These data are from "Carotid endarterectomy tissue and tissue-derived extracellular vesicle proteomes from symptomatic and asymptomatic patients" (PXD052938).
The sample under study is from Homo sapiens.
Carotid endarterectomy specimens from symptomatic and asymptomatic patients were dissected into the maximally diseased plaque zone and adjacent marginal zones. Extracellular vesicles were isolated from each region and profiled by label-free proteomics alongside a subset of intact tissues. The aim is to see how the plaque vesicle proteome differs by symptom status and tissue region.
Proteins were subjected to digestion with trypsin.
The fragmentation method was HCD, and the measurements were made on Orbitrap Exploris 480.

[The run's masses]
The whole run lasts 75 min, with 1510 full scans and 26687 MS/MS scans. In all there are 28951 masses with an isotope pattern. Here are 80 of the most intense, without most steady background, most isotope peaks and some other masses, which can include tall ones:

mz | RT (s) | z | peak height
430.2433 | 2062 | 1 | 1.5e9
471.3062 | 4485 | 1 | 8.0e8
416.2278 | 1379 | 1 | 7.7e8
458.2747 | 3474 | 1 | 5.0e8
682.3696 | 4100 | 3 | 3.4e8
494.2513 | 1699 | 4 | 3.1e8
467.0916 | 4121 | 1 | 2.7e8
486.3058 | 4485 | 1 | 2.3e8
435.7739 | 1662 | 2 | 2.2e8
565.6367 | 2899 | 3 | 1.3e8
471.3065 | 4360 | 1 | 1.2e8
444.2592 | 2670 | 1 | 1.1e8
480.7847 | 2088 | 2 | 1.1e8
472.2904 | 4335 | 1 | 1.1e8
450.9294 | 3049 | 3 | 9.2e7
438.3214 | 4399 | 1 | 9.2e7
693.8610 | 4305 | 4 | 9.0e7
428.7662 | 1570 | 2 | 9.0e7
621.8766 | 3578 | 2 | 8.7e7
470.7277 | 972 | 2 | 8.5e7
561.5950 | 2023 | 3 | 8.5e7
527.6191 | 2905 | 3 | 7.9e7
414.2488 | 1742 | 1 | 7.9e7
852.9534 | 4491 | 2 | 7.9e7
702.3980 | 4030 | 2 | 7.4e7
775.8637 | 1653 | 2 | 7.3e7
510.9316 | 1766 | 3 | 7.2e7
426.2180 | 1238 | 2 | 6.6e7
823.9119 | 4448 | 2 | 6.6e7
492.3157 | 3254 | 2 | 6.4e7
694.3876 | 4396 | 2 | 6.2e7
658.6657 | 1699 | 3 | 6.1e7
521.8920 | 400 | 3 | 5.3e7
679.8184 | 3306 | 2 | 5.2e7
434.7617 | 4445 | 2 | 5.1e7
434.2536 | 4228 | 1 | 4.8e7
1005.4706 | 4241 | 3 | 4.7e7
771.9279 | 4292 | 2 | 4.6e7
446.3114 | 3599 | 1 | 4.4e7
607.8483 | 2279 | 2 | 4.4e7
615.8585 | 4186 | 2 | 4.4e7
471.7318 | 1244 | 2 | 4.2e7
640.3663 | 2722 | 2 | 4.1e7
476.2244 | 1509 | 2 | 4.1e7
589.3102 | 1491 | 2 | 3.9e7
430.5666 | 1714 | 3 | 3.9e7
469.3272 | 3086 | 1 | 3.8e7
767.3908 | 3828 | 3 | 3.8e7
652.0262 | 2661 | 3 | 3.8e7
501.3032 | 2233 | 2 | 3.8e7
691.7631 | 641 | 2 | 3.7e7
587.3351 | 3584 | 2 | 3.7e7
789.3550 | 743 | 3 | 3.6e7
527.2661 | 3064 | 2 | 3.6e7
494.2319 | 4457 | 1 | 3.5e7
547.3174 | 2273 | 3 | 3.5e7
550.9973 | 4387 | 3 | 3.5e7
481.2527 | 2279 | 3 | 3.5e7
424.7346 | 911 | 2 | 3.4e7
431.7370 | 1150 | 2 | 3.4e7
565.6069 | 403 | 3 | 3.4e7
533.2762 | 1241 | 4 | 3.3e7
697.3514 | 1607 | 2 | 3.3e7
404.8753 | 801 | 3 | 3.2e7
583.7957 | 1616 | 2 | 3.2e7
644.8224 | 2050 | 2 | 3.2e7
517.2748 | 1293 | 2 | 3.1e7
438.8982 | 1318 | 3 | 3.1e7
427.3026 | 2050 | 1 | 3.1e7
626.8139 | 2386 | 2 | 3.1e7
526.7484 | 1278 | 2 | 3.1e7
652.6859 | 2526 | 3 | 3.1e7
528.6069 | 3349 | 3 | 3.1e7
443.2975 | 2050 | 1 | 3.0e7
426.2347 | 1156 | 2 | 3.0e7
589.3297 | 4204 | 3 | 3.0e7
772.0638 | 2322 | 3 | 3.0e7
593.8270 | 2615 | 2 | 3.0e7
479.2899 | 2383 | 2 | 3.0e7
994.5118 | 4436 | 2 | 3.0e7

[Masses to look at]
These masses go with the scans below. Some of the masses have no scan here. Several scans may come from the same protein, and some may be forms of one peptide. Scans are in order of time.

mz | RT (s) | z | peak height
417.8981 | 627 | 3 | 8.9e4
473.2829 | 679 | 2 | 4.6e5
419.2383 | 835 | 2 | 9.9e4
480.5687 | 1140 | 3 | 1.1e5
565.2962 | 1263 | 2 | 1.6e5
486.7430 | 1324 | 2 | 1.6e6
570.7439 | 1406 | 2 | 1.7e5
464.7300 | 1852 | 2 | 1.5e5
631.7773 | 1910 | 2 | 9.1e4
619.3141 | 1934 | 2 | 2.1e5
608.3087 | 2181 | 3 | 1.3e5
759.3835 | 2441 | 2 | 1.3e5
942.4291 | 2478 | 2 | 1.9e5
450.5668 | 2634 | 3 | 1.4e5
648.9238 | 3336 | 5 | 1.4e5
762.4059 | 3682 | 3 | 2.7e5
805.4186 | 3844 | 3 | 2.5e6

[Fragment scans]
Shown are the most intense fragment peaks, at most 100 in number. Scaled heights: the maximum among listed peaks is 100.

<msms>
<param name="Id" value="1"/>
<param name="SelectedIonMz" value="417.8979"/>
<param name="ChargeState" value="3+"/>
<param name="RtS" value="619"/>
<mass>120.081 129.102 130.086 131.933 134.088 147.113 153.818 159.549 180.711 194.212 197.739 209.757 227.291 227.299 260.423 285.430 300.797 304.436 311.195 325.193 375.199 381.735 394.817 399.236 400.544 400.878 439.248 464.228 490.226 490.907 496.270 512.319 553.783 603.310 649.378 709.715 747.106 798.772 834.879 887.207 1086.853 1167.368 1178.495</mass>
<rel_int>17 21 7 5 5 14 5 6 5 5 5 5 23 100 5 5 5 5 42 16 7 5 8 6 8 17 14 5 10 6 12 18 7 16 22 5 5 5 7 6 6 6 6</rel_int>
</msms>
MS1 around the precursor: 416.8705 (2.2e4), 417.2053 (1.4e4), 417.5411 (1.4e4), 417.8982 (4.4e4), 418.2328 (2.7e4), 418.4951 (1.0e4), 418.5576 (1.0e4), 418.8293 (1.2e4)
Marked peaks:
  129.102 y1-H2O
  130.086 y1-NH3
  147.113 y1
  325.193 b5++
  375.199 y3
  381.735 b6++
  399.236 b3
  439.248 b7++
  490.226 y4
  496.270 b8++
  512.319 b4
  603.310 y5
  649.378 b5
Likeliest peptide: LRELHLDNNK 99%
Protein: Biglycan (BGN, P21810) (or a close relative)

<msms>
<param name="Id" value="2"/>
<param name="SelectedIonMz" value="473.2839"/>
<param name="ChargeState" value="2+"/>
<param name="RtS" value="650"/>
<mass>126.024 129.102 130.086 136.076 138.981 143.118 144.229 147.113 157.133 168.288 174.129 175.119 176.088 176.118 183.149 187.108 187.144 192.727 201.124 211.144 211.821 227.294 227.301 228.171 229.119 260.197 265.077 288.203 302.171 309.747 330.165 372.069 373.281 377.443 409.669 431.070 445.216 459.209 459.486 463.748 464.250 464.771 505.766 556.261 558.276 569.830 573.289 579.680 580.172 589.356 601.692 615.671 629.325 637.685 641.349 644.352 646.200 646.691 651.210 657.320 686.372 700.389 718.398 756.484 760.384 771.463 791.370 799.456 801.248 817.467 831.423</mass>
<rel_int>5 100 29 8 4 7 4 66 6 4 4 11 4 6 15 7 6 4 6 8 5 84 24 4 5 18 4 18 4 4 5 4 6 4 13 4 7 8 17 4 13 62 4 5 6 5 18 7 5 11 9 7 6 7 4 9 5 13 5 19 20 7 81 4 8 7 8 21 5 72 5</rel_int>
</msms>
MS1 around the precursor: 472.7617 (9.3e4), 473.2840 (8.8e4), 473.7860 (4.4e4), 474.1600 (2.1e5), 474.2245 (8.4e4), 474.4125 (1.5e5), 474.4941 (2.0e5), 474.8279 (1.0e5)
Marked peaks:
  129.102 y1-H2O
  130.086 y1-NH3
  147.113 y1
  201.124 internal VE-CO
  211.144 b2-NH3
  228.171 b2
  229.119 internal VE
  260.197 y2
  330.165 internal SEL
  373.281 y3
  459.209 internal ESEL
  464.771 prec-NH3++
  556.261 b5-NH3
  573.289 b5
  589.356 y5
  686.372 b6
  700.389 y6-H2O
  718.398 y6
  771.463 a7
  799.456 b7
  817.467 y7
Likeliest peptide: KVESELIK 98%
Protein: Vitamin K-dependent protein S (PROS1, P07225) (or a close relative)

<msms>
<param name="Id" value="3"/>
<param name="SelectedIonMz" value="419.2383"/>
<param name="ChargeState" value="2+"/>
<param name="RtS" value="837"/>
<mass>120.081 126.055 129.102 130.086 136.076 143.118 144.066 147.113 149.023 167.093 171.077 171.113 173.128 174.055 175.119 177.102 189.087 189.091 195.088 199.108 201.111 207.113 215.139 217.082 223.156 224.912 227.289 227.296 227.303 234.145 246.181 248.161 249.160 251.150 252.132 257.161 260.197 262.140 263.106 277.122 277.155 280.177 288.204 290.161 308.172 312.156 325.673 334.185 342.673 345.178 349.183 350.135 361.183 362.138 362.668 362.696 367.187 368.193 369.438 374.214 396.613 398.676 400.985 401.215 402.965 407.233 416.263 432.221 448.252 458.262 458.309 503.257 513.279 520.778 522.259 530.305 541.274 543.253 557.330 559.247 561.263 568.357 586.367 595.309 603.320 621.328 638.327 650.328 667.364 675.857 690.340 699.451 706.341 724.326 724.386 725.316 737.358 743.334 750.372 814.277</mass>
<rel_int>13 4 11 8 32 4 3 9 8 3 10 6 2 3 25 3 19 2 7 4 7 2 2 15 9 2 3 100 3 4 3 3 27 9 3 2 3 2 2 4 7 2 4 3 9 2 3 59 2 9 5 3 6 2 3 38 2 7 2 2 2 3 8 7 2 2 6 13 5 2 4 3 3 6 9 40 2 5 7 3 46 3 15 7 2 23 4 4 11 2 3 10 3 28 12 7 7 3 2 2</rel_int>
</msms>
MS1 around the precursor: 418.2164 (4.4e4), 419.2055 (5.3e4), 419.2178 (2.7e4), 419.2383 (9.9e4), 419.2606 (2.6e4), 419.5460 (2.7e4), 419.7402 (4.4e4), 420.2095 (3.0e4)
Marked peaks:
  143.118 a2
  171.113 b2
  175.119 y1
  280.177 a3
  288.204 y2
  290.161 b3-H2O
  308.172 b3
  325.673 y5-NH3++
  334.185 y5++
  362.696 y6++
  416.263 y3
  513.279 y4-NH3
  530.305 y4
  667.364 y5
  724.386 y6
Likeliest peptide: LGHNQIR 99%
Protein: Biglycan (BGN, P21810)

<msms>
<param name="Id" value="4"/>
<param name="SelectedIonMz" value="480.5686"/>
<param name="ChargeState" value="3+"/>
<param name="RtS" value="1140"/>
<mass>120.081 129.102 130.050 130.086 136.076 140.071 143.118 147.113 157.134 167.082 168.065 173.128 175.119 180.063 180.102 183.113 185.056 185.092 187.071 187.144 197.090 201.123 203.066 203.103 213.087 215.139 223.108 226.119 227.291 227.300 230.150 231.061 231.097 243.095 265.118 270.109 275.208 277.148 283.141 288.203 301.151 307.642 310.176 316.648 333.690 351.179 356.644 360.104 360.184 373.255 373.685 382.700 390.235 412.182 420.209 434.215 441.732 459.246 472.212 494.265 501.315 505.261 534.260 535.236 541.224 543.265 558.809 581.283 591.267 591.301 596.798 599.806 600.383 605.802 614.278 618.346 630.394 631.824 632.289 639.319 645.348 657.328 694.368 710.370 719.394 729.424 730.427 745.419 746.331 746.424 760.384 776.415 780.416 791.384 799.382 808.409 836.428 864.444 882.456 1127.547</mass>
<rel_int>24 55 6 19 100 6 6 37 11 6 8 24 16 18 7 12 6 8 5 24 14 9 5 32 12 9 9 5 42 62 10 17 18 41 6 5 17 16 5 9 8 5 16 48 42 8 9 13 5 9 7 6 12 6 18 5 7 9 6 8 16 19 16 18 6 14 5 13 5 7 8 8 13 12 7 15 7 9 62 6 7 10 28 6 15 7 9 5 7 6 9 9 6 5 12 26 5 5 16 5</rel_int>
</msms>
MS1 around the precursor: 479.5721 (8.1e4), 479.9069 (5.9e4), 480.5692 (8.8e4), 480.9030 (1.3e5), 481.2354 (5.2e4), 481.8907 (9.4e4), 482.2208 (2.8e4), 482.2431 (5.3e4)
Marked peaks:
  120.081 immonium F
  129.102 y1-H2O
  130.086 y1-NH3
  136.076 immonium Y
  147.113 y1
  270.109 internal PDG
  307.642 y6-H2O++
  316.648 y6++
  420.209 y4
  434.215 b3
  535.236 y5
  581.283 b4
  614.278 y6-H2O
  632.289 y6
  694.368 b5
  746.331 y7
  780.416 a6
  791.384 b6-NH3
  808.409 b6
Likeliest peptide: YNRFLNPDGSEK 99%
Protein: Prostacyclin synthase (PTGIS, Q16647)

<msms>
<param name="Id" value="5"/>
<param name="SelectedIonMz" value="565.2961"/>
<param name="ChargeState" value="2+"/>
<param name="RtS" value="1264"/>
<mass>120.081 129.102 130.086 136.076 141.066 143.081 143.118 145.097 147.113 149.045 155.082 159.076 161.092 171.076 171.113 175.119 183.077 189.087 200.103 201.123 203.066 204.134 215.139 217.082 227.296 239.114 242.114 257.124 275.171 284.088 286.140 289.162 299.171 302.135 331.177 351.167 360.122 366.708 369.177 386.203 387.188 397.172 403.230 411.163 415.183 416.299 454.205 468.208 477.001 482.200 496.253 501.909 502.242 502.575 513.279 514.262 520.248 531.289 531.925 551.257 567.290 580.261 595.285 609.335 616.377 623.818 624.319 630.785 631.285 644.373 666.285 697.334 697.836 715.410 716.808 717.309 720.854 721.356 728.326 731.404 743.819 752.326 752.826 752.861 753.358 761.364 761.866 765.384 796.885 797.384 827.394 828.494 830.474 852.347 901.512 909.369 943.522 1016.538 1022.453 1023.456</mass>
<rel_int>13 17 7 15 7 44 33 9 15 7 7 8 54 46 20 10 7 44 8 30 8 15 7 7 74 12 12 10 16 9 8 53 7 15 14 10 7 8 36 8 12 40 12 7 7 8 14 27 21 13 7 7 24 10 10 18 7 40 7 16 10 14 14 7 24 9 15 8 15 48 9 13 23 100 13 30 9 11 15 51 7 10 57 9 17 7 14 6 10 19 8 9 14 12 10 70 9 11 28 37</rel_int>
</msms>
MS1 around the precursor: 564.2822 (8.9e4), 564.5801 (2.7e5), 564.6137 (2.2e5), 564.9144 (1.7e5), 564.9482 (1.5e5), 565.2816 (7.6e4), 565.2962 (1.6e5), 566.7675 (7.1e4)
Marked peaks:
  129.102 y1-H2O
  130.086 y1-NH3
  147.113 y1
  159.076 a2
  204.134 y2
  257.124 internal QAG
  275.171 y3
  284.088 b3-H2O
  286.140 internal GN(+0.98)L
  386.203 y4-NH3
  387.188 a4
  397.172 b4-H2O
  403.230 y4
  415.183 b4
  468.208 b5-H2O
  514.262 y5-NH3
  531.289 y5
  644.373 y6
  715.410 y7
  828.494 y8
  943.522 y9
Likeliest peptide: EGN(+0.98)LAIQQAGK 98%
Protein: Procollagen C-endopeptidase enhancer 2 (PCOLCE2, Q9UKZ9)

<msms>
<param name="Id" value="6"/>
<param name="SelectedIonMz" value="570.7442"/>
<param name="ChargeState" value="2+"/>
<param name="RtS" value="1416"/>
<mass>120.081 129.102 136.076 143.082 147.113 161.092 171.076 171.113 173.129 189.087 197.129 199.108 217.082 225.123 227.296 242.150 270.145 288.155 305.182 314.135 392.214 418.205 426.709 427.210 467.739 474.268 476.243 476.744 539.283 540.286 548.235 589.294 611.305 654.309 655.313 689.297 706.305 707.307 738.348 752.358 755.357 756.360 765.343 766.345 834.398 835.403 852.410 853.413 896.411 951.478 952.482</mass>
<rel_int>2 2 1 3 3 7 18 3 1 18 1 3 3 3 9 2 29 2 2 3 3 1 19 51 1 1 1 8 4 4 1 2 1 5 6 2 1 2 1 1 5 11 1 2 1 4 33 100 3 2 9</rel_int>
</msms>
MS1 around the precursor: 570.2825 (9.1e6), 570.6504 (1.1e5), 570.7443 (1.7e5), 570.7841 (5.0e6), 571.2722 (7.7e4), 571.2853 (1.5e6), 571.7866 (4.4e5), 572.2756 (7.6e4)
Marked peaks:
  136.076 immonium Y
  217.082 a2
  474.268 y4
  589.294 y5
  752.358 y6
  896.411 y8
Likeliest peptide: DEGSYDLGER 90%
Protein: Syndecan-2 (SDC2, P34741)

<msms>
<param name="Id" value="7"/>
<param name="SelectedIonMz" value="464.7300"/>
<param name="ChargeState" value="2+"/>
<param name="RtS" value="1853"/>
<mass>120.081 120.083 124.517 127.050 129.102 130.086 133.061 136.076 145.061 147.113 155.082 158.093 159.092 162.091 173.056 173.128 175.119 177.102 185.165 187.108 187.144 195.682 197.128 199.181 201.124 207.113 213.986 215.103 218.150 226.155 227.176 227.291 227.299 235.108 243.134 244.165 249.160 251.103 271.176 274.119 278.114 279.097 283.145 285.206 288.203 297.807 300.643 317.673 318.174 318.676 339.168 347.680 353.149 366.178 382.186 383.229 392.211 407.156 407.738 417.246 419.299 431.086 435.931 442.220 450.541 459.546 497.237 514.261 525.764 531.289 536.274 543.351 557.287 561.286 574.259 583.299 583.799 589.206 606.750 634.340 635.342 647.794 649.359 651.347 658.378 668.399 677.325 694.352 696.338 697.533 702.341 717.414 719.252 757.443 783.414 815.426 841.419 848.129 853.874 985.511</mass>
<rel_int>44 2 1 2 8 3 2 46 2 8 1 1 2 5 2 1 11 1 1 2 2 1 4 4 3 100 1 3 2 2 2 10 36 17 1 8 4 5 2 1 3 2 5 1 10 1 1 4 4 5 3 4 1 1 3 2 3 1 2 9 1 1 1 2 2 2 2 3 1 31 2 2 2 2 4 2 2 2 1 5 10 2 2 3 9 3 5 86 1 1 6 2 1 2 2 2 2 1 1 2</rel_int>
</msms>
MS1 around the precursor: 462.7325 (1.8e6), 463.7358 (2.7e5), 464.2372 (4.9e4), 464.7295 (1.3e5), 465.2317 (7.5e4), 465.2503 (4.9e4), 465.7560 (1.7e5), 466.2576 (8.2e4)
Marked peaks:
  120.081 immonium F
  136.076 immonium Y
  158.093 y1-NH3
  175.119 y1
  207.113 a2
  235.108 b2
  243.134 internal EL
  271.176 y2-NH3
  278.114 internal YN
  288.203 y2
  339.168 y5-NH3++
  347.680 y5++
  407.156 internal YNE
  417.246 y3
  514.261 y4-NH3
  531.289 y4
  677.325 y5-NH3
  694.352 y5
  841.419 y6
Likeliest peptide: SFYNELR 99%
Protein: Actin, aortic smooth muscle (ACTA2, P62736) (or a close relative)

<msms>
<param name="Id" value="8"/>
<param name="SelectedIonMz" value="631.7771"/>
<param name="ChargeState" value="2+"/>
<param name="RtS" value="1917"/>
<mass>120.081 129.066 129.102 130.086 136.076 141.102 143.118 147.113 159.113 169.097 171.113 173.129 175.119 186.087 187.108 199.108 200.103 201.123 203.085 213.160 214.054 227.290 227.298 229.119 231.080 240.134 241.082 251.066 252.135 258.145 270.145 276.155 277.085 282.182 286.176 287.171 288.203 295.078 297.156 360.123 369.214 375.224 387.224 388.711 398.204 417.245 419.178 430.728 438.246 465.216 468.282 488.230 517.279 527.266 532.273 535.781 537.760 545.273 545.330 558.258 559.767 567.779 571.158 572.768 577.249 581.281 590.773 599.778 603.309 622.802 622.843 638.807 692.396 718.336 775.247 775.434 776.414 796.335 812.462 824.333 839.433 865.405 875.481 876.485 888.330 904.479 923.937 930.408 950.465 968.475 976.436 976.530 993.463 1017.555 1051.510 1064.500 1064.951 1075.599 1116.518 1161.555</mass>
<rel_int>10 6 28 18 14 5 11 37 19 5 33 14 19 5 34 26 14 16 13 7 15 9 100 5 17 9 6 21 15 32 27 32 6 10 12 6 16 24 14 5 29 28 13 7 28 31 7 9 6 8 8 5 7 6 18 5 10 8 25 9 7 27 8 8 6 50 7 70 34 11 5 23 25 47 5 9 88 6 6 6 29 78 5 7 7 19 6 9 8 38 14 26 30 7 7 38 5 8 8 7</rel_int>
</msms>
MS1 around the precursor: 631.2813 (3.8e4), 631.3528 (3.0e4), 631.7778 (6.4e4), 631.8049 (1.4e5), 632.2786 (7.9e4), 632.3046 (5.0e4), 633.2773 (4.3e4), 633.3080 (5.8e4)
Marked peaks:
  120.081 immonium F
  129.102 y1-H2O
  130.086 y1-NH3
  147.113 y1
  258.145 y2-H2O
  276.155 y2
  295.078 b2
  375.224 y3
  545.330 y5
  571.158 b4
  599.778 prec-CH4SO++
  692.396 y6
  775.247 b6
  775.434 y7-CH4SO
  824.333 b7-CH4SO
  839.433 y7
  888.330 b7
  904.479 y8-CH4SO
  950.465 y8-H2O
  968.475 y8
Likeliest peptide: MM(+31.99)EM(+15.99)FGLVEK 55%; or M(+31.99)MEM(+15.99)FGLVEK 35%
Protein: Collagen alpha-1(XIV) chain (COL14A1, Q05707)

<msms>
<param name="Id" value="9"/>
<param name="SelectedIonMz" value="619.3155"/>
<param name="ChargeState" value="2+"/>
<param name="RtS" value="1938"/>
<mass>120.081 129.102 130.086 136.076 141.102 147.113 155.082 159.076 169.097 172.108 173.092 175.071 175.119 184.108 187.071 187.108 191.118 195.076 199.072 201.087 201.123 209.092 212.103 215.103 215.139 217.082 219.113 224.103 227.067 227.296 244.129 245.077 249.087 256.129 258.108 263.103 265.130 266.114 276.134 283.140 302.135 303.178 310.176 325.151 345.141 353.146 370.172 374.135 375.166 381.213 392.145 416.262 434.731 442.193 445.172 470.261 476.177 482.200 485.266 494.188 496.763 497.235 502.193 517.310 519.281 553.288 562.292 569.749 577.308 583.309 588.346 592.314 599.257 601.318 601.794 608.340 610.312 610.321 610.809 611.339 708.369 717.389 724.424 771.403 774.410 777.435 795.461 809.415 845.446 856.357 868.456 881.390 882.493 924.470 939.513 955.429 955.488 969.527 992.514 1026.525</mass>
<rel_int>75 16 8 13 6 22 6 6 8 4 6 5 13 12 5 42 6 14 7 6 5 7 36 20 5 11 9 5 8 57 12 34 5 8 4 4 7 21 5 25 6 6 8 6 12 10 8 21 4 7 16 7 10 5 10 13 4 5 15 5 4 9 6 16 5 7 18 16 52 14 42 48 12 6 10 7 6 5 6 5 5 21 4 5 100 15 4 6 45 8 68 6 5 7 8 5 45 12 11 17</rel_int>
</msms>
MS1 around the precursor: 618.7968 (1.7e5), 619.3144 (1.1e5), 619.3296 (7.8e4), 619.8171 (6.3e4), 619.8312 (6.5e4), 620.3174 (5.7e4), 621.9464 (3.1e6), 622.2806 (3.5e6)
Marked peaks:
  129.102 y1-H2O
  130.086 y1-NH3
  136.076 immonium Y
  147.113 y1
  184.108 a2
  195.076 b2-NH3
  212.103 b2
  256.129 internal PAS
  265.130 b3-H2O
  266.114 b3-NH3
  283.140 b3
  310.176 y2
  353.146 b4-NH3
  370.172 b4
  375.166 internal PYN
  381.213 y3
  434.731 y7++
  553.288 y10-H2O++
  562.292 y10++
  608.340 y5
  610.312 prec-H2O++
  610.809 prec-H2O++ isotope
  771.403 y6
  868.456 y7
  955.488 y8
  1026.525 y9
Likeliest peptide: NPASPYNLAYK 99%
Protein: Renin receptor (ATP6AP2, O75787)

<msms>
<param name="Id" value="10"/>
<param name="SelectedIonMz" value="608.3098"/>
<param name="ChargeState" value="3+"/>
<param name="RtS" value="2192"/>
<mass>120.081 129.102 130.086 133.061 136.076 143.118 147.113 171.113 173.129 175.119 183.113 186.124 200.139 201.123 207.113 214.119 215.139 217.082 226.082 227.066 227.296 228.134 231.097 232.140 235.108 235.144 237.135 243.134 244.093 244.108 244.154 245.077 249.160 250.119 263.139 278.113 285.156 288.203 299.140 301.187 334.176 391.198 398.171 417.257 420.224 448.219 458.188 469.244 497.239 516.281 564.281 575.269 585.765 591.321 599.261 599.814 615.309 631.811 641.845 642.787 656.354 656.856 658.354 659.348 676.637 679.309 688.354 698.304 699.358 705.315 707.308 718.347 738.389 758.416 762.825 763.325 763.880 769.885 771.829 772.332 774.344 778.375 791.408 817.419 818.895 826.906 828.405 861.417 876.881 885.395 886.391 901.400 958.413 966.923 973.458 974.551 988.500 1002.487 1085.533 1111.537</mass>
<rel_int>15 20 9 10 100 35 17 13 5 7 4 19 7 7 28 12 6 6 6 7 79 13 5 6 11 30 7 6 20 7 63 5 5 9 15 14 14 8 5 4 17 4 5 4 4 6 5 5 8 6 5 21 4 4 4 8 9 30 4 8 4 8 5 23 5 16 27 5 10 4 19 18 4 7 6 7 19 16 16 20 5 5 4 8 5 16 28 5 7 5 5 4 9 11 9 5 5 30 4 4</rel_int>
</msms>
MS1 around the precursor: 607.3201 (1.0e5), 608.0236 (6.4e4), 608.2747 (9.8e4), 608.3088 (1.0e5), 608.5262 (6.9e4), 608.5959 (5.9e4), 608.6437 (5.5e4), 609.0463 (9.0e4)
Marked peaks:
  129.102 y1-H2O
  130.086 y1-NH3
  136.076 immonium Y
  143.118 a2
  147.113 y1
  171.113 b2
  186.124 y2-H2O
  285.156 b3
  391.198 internal LNY
  417.257 y4
  420.224 a4
  448.219 b4
  575.269 y11++
  599.814 y12-CH4SO++
  631.811 y12++
  656.354 y13-CH4SO++
  688.354 y13++
  718.347 y7
  769.885 y14++
  817.419 y8
  826.906 y15++
  861.417 b8-NH3
  988.500 b9-H2O
  1002.487 y10
  1085.533 y11-CH4SO
Likeliest peptide: GLNYIIM(+15.99)GQVGEDGRGK 99%
Protein: Procollagen C-endopeptidase enhancer 2 (PCOLCE2, Q9UKZ9)

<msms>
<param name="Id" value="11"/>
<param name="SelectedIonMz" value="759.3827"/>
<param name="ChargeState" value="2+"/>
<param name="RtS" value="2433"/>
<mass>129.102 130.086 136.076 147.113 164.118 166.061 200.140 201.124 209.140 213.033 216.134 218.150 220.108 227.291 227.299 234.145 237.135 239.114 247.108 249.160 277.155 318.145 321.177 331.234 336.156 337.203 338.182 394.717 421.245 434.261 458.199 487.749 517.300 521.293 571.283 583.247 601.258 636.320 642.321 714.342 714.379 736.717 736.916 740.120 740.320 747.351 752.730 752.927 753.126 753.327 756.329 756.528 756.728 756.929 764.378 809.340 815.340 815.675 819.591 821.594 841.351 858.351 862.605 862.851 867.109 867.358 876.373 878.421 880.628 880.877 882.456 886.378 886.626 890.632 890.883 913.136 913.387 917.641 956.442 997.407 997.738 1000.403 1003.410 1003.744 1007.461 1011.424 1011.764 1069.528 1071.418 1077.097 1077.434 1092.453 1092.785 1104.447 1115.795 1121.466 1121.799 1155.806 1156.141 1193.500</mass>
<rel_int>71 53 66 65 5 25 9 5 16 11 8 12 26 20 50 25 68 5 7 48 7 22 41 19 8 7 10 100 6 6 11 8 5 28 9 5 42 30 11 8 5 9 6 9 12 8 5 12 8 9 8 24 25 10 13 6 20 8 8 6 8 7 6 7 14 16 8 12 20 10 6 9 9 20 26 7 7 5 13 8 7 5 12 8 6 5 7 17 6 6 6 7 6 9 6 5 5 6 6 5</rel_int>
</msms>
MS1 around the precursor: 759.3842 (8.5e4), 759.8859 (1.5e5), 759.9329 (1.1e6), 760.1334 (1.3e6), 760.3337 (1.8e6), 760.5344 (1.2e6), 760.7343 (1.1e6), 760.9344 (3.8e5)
Marked peaks:
  136.076 immonium Y
  247.108 b2-H2O
  318.145 b3-H2O
  336.156 b3
  583.247 y6-H2O
  601.258 y6
  714.342 y7
  956.442 y9
  1069.528 y10
Likeliest peptide: YTAILNQIPSHSSS 85%
Protein: Collagen alpha-1(XIV) chain (COL14A1, Q05707)

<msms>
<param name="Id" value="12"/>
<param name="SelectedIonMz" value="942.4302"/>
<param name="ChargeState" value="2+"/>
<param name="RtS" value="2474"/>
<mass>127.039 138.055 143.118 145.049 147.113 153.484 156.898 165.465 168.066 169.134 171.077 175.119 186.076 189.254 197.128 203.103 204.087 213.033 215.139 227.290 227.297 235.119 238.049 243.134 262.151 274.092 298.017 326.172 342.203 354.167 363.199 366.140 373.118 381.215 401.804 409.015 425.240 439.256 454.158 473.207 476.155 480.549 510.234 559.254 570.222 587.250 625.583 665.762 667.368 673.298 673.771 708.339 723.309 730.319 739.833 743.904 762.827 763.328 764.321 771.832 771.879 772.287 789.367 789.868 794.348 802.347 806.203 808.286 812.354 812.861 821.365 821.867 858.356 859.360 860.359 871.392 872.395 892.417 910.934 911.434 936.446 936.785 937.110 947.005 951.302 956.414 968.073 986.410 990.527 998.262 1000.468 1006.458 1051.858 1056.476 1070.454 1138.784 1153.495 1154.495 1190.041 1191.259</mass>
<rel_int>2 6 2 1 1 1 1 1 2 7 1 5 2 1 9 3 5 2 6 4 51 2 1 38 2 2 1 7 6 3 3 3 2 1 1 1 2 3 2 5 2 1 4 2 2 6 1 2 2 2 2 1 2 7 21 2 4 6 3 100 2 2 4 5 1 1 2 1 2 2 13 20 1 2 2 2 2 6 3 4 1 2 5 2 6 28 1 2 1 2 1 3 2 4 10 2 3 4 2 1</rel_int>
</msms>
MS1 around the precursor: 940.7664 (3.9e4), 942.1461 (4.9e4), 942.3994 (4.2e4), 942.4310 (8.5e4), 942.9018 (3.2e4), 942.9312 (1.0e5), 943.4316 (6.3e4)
Marked peaks:
  169.134 internal VP-CO
  175.119 y1
  197.128 internal VP
  215.139 a2
  243.134 b2
  262.151 y2
  326.172 internal EVP
  342.203 b3
  363.199 y3
  425.240 internal EVPV
  439.256 b4
  473.207 internal PVEM(+15.99)
  510.234 y4
  587.250 internal PVEM(+15.99)N
  667.368 b6
  673.298 y5
  673.771 y11++
  723.309 y12++
  730.319 y6
  739.833 y13-CH4SO++
  762.827 y13-H2O++
  763.328 y13-H2O++ isotope
  771.832 y13++
  789.367 y14-CH4SO++
  789.868 y14-CH4SO++ isotope
  812.354 y14-H2O++
  812.861 y14-H2O++ isotope
  821.365 y14++
  821.867 y14++ isotope
  859.360 y7
  892.417 y8-CH4SO
  956.414 y8
  1006.458 y9-CH4SO
  1070.454 y9
  1153.495 y10-CH4SO
  1154.495 y10-CH4SO isotope
Likeliest peptide: LEVPVEM(+15.99)NPEGYM(+15.99)TSR 99%
Protein: Basal cell adhesion molecule (BCAM, P50895)

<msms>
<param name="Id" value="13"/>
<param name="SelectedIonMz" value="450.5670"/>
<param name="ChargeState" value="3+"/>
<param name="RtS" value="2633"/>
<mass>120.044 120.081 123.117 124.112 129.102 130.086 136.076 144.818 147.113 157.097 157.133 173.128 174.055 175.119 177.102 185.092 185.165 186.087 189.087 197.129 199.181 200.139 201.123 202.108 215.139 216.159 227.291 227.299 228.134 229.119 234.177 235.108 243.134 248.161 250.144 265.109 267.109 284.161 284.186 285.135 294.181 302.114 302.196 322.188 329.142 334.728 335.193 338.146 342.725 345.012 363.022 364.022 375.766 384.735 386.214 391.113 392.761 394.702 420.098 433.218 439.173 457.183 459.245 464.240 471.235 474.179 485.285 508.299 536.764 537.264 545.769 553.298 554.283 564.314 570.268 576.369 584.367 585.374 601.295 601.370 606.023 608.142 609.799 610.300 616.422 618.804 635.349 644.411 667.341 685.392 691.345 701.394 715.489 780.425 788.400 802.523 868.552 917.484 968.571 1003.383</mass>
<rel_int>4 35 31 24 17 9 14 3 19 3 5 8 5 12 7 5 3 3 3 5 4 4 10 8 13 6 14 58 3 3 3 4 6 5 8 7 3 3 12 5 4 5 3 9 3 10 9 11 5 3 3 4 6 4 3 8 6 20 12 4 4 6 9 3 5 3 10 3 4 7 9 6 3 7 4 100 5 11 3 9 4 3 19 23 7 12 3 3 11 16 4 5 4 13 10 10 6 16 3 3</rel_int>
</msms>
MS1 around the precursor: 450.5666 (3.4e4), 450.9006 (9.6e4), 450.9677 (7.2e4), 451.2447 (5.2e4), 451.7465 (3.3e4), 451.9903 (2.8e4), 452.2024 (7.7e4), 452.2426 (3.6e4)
Marked peaks:
  120.081 immonium F
  129.102 y1-H2O
  130.086 y1-NH3
  147.113 y1
  215.139 a2
  243.134 b2
  248.161 y2
  335.193 y3
  439.173 internal EW(+3.99)H-H2O
  457.183 internal EW(+3.99)H
  459.245 y8++
  545.769 y9-NH3++
  553.298 y5
  554.283 y9++
  570.268 b4
  609.799 y10-H2O++
  610.300 y10-H2O++ isotope
  618.804 y10++
  667.341 y6
  780.425 y7
  917.484 y8
Likeliest peptide: IEW(+3.99)HLNAFSTK 90%
Protein: Collagen alpha-1(XIV) chain (COL14A1, Q05707)

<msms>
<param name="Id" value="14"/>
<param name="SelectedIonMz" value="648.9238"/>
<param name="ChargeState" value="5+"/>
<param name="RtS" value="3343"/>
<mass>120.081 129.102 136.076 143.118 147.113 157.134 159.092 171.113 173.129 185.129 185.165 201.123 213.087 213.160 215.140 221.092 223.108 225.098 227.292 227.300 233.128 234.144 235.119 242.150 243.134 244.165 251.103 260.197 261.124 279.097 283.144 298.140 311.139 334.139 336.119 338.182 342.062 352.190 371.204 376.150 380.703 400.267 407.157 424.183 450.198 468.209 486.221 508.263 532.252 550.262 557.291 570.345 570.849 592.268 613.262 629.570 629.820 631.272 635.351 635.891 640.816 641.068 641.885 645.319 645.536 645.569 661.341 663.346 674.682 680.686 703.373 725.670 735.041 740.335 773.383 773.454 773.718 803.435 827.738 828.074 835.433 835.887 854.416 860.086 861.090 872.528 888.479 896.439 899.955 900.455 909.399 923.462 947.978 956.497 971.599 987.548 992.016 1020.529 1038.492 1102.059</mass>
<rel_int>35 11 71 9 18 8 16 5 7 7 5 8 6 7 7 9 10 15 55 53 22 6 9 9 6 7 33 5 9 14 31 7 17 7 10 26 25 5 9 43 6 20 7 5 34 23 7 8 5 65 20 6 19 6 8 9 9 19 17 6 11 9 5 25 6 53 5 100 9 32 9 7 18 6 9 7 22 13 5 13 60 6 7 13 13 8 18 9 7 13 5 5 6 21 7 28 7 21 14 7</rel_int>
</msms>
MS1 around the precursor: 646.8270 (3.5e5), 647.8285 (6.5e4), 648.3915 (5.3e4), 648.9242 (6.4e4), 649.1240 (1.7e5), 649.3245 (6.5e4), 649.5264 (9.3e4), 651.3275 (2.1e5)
Marked peaks:
  129.102 y1-H2O
  136.076 immonium Y
  147.113 y1
  225.098 b2
  234.144 y2
  242.150 internal GAL
  336.119 internal DYG
  338.182 b3
  371.204 y3
  376.150 internal PYD
  380.703 b7++
  407.157 internal DYGA
  508.263 y4
  532.252 b5-H2O
  550.262 b5
  557.291 y14+++
  635.351 a6
  645.319 prec-H2O^5
  661.341 internal PHINAQ
  663.346 b6
  680.686 y18+++
  735.041 y19+++
  773.383 y20+++
  773.718 y20+++ isotope
  803.435 y14-CH4SO++
  827.738 y21+++
  828.074 y21+++ isotope
  835.433 y14++
  860.086 y22+++
  896.439 y7
  899.955 y15++
  900.455 y15++ isotope
  923.462 b8
  947.978 y16-NH3++
  956.497 y16++
  992.016 y17++
  1020.529 y18++
  1038.492 b9
  1102.059 y19++
Likeliest peptide: HSLPDLPYDYGALEPHINAQIM(+15.99)QLHHSK 99%
Protein: Superoxide dismutase [Mn], mitochondrial (SOD2, P04179)

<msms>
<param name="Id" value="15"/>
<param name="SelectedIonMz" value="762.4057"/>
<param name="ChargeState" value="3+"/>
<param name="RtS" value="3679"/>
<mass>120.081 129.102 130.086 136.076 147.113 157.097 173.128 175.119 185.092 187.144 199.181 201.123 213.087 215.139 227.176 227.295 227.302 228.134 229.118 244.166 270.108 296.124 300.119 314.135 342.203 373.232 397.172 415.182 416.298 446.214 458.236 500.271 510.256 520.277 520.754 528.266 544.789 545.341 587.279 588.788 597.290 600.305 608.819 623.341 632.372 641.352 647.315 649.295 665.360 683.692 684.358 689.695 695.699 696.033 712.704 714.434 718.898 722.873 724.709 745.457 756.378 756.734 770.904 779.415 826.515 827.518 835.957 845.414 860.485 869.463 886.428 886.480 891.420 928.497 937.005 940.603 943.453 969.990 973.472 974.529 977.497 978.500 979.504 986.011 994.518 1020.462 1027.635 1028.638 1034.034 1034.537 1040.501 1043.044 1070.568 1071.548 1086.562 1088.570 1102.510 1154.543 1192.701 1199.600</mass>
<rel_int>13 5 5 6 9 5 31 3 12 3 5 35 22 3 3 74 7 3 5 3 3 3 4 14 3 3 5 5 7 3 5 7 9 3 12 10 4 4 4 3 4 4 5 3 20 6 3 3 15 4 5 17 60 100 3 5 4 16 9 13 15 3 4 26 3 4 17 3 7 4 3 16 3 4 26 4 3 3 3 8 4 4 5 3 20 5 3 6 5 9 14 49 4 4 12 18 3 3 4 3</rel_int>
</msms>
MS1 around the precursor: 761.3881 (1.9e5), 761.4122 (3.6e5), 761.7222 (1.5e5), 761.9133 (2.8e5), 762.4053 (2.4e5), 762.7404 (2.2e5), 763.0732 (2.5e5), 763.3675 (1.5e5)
Marked peaks:
  129.102 y1-H2O
  130.086 y1-NH3
  147.113 y1
  157.097 internal SP-CO
  173.128 a2
  185.092 internal SP
  187.144 internal TL-CO
  199.181 internal LL-CO
  201.123 b2
  213.087 internal PD
  215.139 internal TL
  227.176 internal LL
  229.118 internal LD
  296.124 internal PDT-H2O
  300.119 internal SPD
  314.135 internal PDT
  342.203 internal LLD
  373.232 y6++
  415.182 internal PDTT
  416.298 y3
  528.266 internal PDTTL
  544.789 y9++
  545.341 y4
  597.290 b6-H2O
  600.305 y10-NH3++
  608.819 y10++
  632.372 y5
  641.352 internal PDTTLL
  665.360 y11++
  695.699 y18+++
  696.033 y18+++ isotope
  722.873 y12++
  724.709 y19+++
  745.457 y6
  756.734 prec-NH3+++
  770.904 y13-NH3++
  779.415 y13++
  835.957 y14++
  860.485 y7
  886.480 y15++
  928.497 y16-NH3++
  937.005 y16++
  974.529 y8
  986.011 y17-NH3++
  994.518 y17++
  1034.034 y18-H2O++
  1034.537 y18-NH3++
  1043.044 y18++
  1070.568 y9-H2O
  1071.548 y9-NH3
  1086.562 y19++
  1088.570 y9
  1199.600 y10-NH3
Likeliest peptide: ISPDTTLLDLQNNDISELRK 99%
Protein: Biglycan (BGN, P21810)

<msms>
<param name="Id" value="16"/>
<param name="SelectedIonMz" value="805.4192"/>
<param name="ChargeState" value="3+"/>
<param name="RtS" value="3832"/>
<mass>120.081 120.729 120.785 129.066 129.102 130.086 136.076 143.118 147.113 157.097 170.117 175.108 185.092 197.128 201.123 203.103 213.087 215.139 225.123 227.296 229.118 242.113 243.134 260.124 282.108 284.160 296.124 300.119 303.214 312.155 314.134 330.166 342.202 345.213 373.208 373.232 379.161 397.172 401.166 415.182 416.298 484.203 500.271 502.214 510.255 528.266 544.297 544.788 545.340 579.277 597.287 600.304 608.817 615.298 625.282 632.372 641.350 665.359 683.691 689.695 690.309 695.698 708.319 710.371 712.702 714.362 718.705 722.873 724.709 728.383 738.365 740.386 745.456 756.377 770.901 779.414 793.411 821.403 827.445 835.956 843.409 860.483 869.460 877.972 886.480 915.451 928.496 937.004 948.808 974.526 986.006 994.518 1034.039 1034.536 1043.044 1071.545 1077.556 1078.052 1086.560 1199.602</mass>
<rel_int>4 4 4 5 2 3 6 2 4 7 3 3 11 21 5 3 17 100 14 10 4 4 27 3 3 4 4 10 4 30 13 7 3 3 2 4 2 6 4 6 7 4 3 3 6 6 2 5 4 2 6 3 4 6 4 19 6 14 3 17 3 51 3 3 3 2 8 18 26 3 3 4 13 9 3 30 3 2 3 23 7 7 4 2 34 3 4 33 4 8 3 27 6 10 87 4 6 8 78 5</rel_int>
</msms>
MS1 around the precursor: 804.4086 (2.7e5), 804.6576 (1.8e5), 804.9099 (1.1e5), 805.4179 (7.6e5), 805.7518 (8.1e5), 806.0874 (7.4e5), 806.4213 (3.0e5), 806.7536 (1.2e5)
Compared with scan 15, this peptide measures about 129.04 Da heavier. Recurring here: that scan's y14++, y15++, y16++, y17++, y18++, y18+++, y19++ and y19+++. Moved by the same mass: that scan's b2 to 330.166 (b3 here).
Marked peaks:
  129.102 y1-H2O
  130.086 y1-NH3
  147.113 y1
  157.097 internal SP-CO
  175.108 internal TT-CO
  185.092 internal SP
  201.123 internal IS
  203.103 internal TT
  213.087 internal PD
  215.139 a2
  225.123 b2-H2O
  229.118 internal LD
  243.134 b2
  282.108 internal SPD-H2O
  296.124 internal PDT-H2O
  300.119 internal SPD
  303.214 y2
  312.155 b3-H2O
  314.134 internal PDT
  330.166 b3
  342.202 internal LLD
  373.232 y6++
  401.166 internal SPDT
  415.182 internal PDTT
  416.298 y3
  528.266 internal PDTTL
  544.788 y9++
  545.340 y4
  600.304 y10-NH3++
  608.817 y10++
  625.282 b6-H2O
  632.372 y5
  641.350 internal PDTTLL
  665.359 y11++
  695.698 y18+++
  714.362 y12-NH3++
  722.873 y12++
  724.709 y19+++
  745.456 y6
  770.901 y13-NH3++
  779.414 y13++
  827.445 y14-NH3++
  835.956 y14++
  860.483 y7
  877.972 y15-NH3++
  886.480 y15++
  928.496 y16-NH3++
  937.004 y16++
  974.526 y8
  986.006 y17-NH3++
  994.518 y17++
  1034.039 y18-H2O++
  1034.536 y18-NH3++
  1043.044 y18++
  1071.545 y9-NH3
  1077.556 y19-H2O++
  1078.052 y19-NH3++
  1086.560 y19++
  1199.602 y10-NH3
Likeliest peptide: EISPDTTLLDLQNNDISELRK 99%
Protein: Biglycan (BGN, P21810)

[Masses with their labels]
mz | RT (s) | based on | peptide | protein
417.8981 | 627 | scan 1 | LRELHLDNNK | BGN (or a close relative)
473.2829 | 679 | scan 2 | KVESELIK | PROS1 (or a close relative)
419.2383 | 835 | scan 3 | LGHNQIR | BGN
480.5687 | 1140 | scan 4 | YNRFLNPDGSEK | PTGIS
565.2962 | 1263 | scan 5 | EGN(+0.98)LAIQQAGK | PCOLCE2
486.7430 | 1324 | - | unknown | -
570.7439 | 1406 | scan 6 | DEGSYDLGER | SDC2
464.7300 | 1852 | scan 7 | SFYNELR | ACTA2 (or a close relative)
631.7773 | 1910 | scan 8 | MM(+31.99)EM(+15.99)FGLVEK (site uncertain) | COL14A1
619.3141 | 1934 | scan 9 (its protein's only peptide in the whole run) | NPASPYNLAYK | ATP6AP2 (rests on one peptide)
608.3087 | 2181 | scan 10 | GLNYIIM(+15.99)GQVGEDGRGK | PCOLCE2
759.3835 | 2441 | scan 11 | YTAILNQIPSHSSS | COL14A1
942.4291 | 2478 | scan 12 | LEVPVEM(+15.99)NPEGYM(+15.99)TSR | BCAM
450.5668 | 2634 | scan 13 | IEW(+3.99)HLNAFSTK | COL14A1
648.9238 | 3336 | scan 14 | HSLPDLPYDYGALEPHINAQIM(+15.99)QLHHSK | SOD2
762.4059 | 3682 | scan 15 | ISPDTTLLDLQNNDISELRK | BGN
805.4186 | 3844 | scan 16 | EISPDTTLLDLQNNDISELRK | BGN

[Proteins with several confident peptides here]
- Scans 1, 3, 15 and 16: 4 peptides of Biglycan (BGN, P21810). These scans cover residues 87-107, 260-266 and 279-288 of its 368 residues. 1 of the peptides could also come from a close relative.
- Scans 5 and 10: 2 peptides of Procollagen C-endopeptidase enhancer 2 (PCOLCE2, Q9UKZ9). These scans cover residues 344-354 and 373-389 of its 415 residues.
- Scans 8, 11 and 13: 3 peptides of Collagen alpha-1(XIV) chain (COL14A1, Q05707). These scans cover residues 208-218, 1232-1241 and 1635-1648 of its 1796 residues.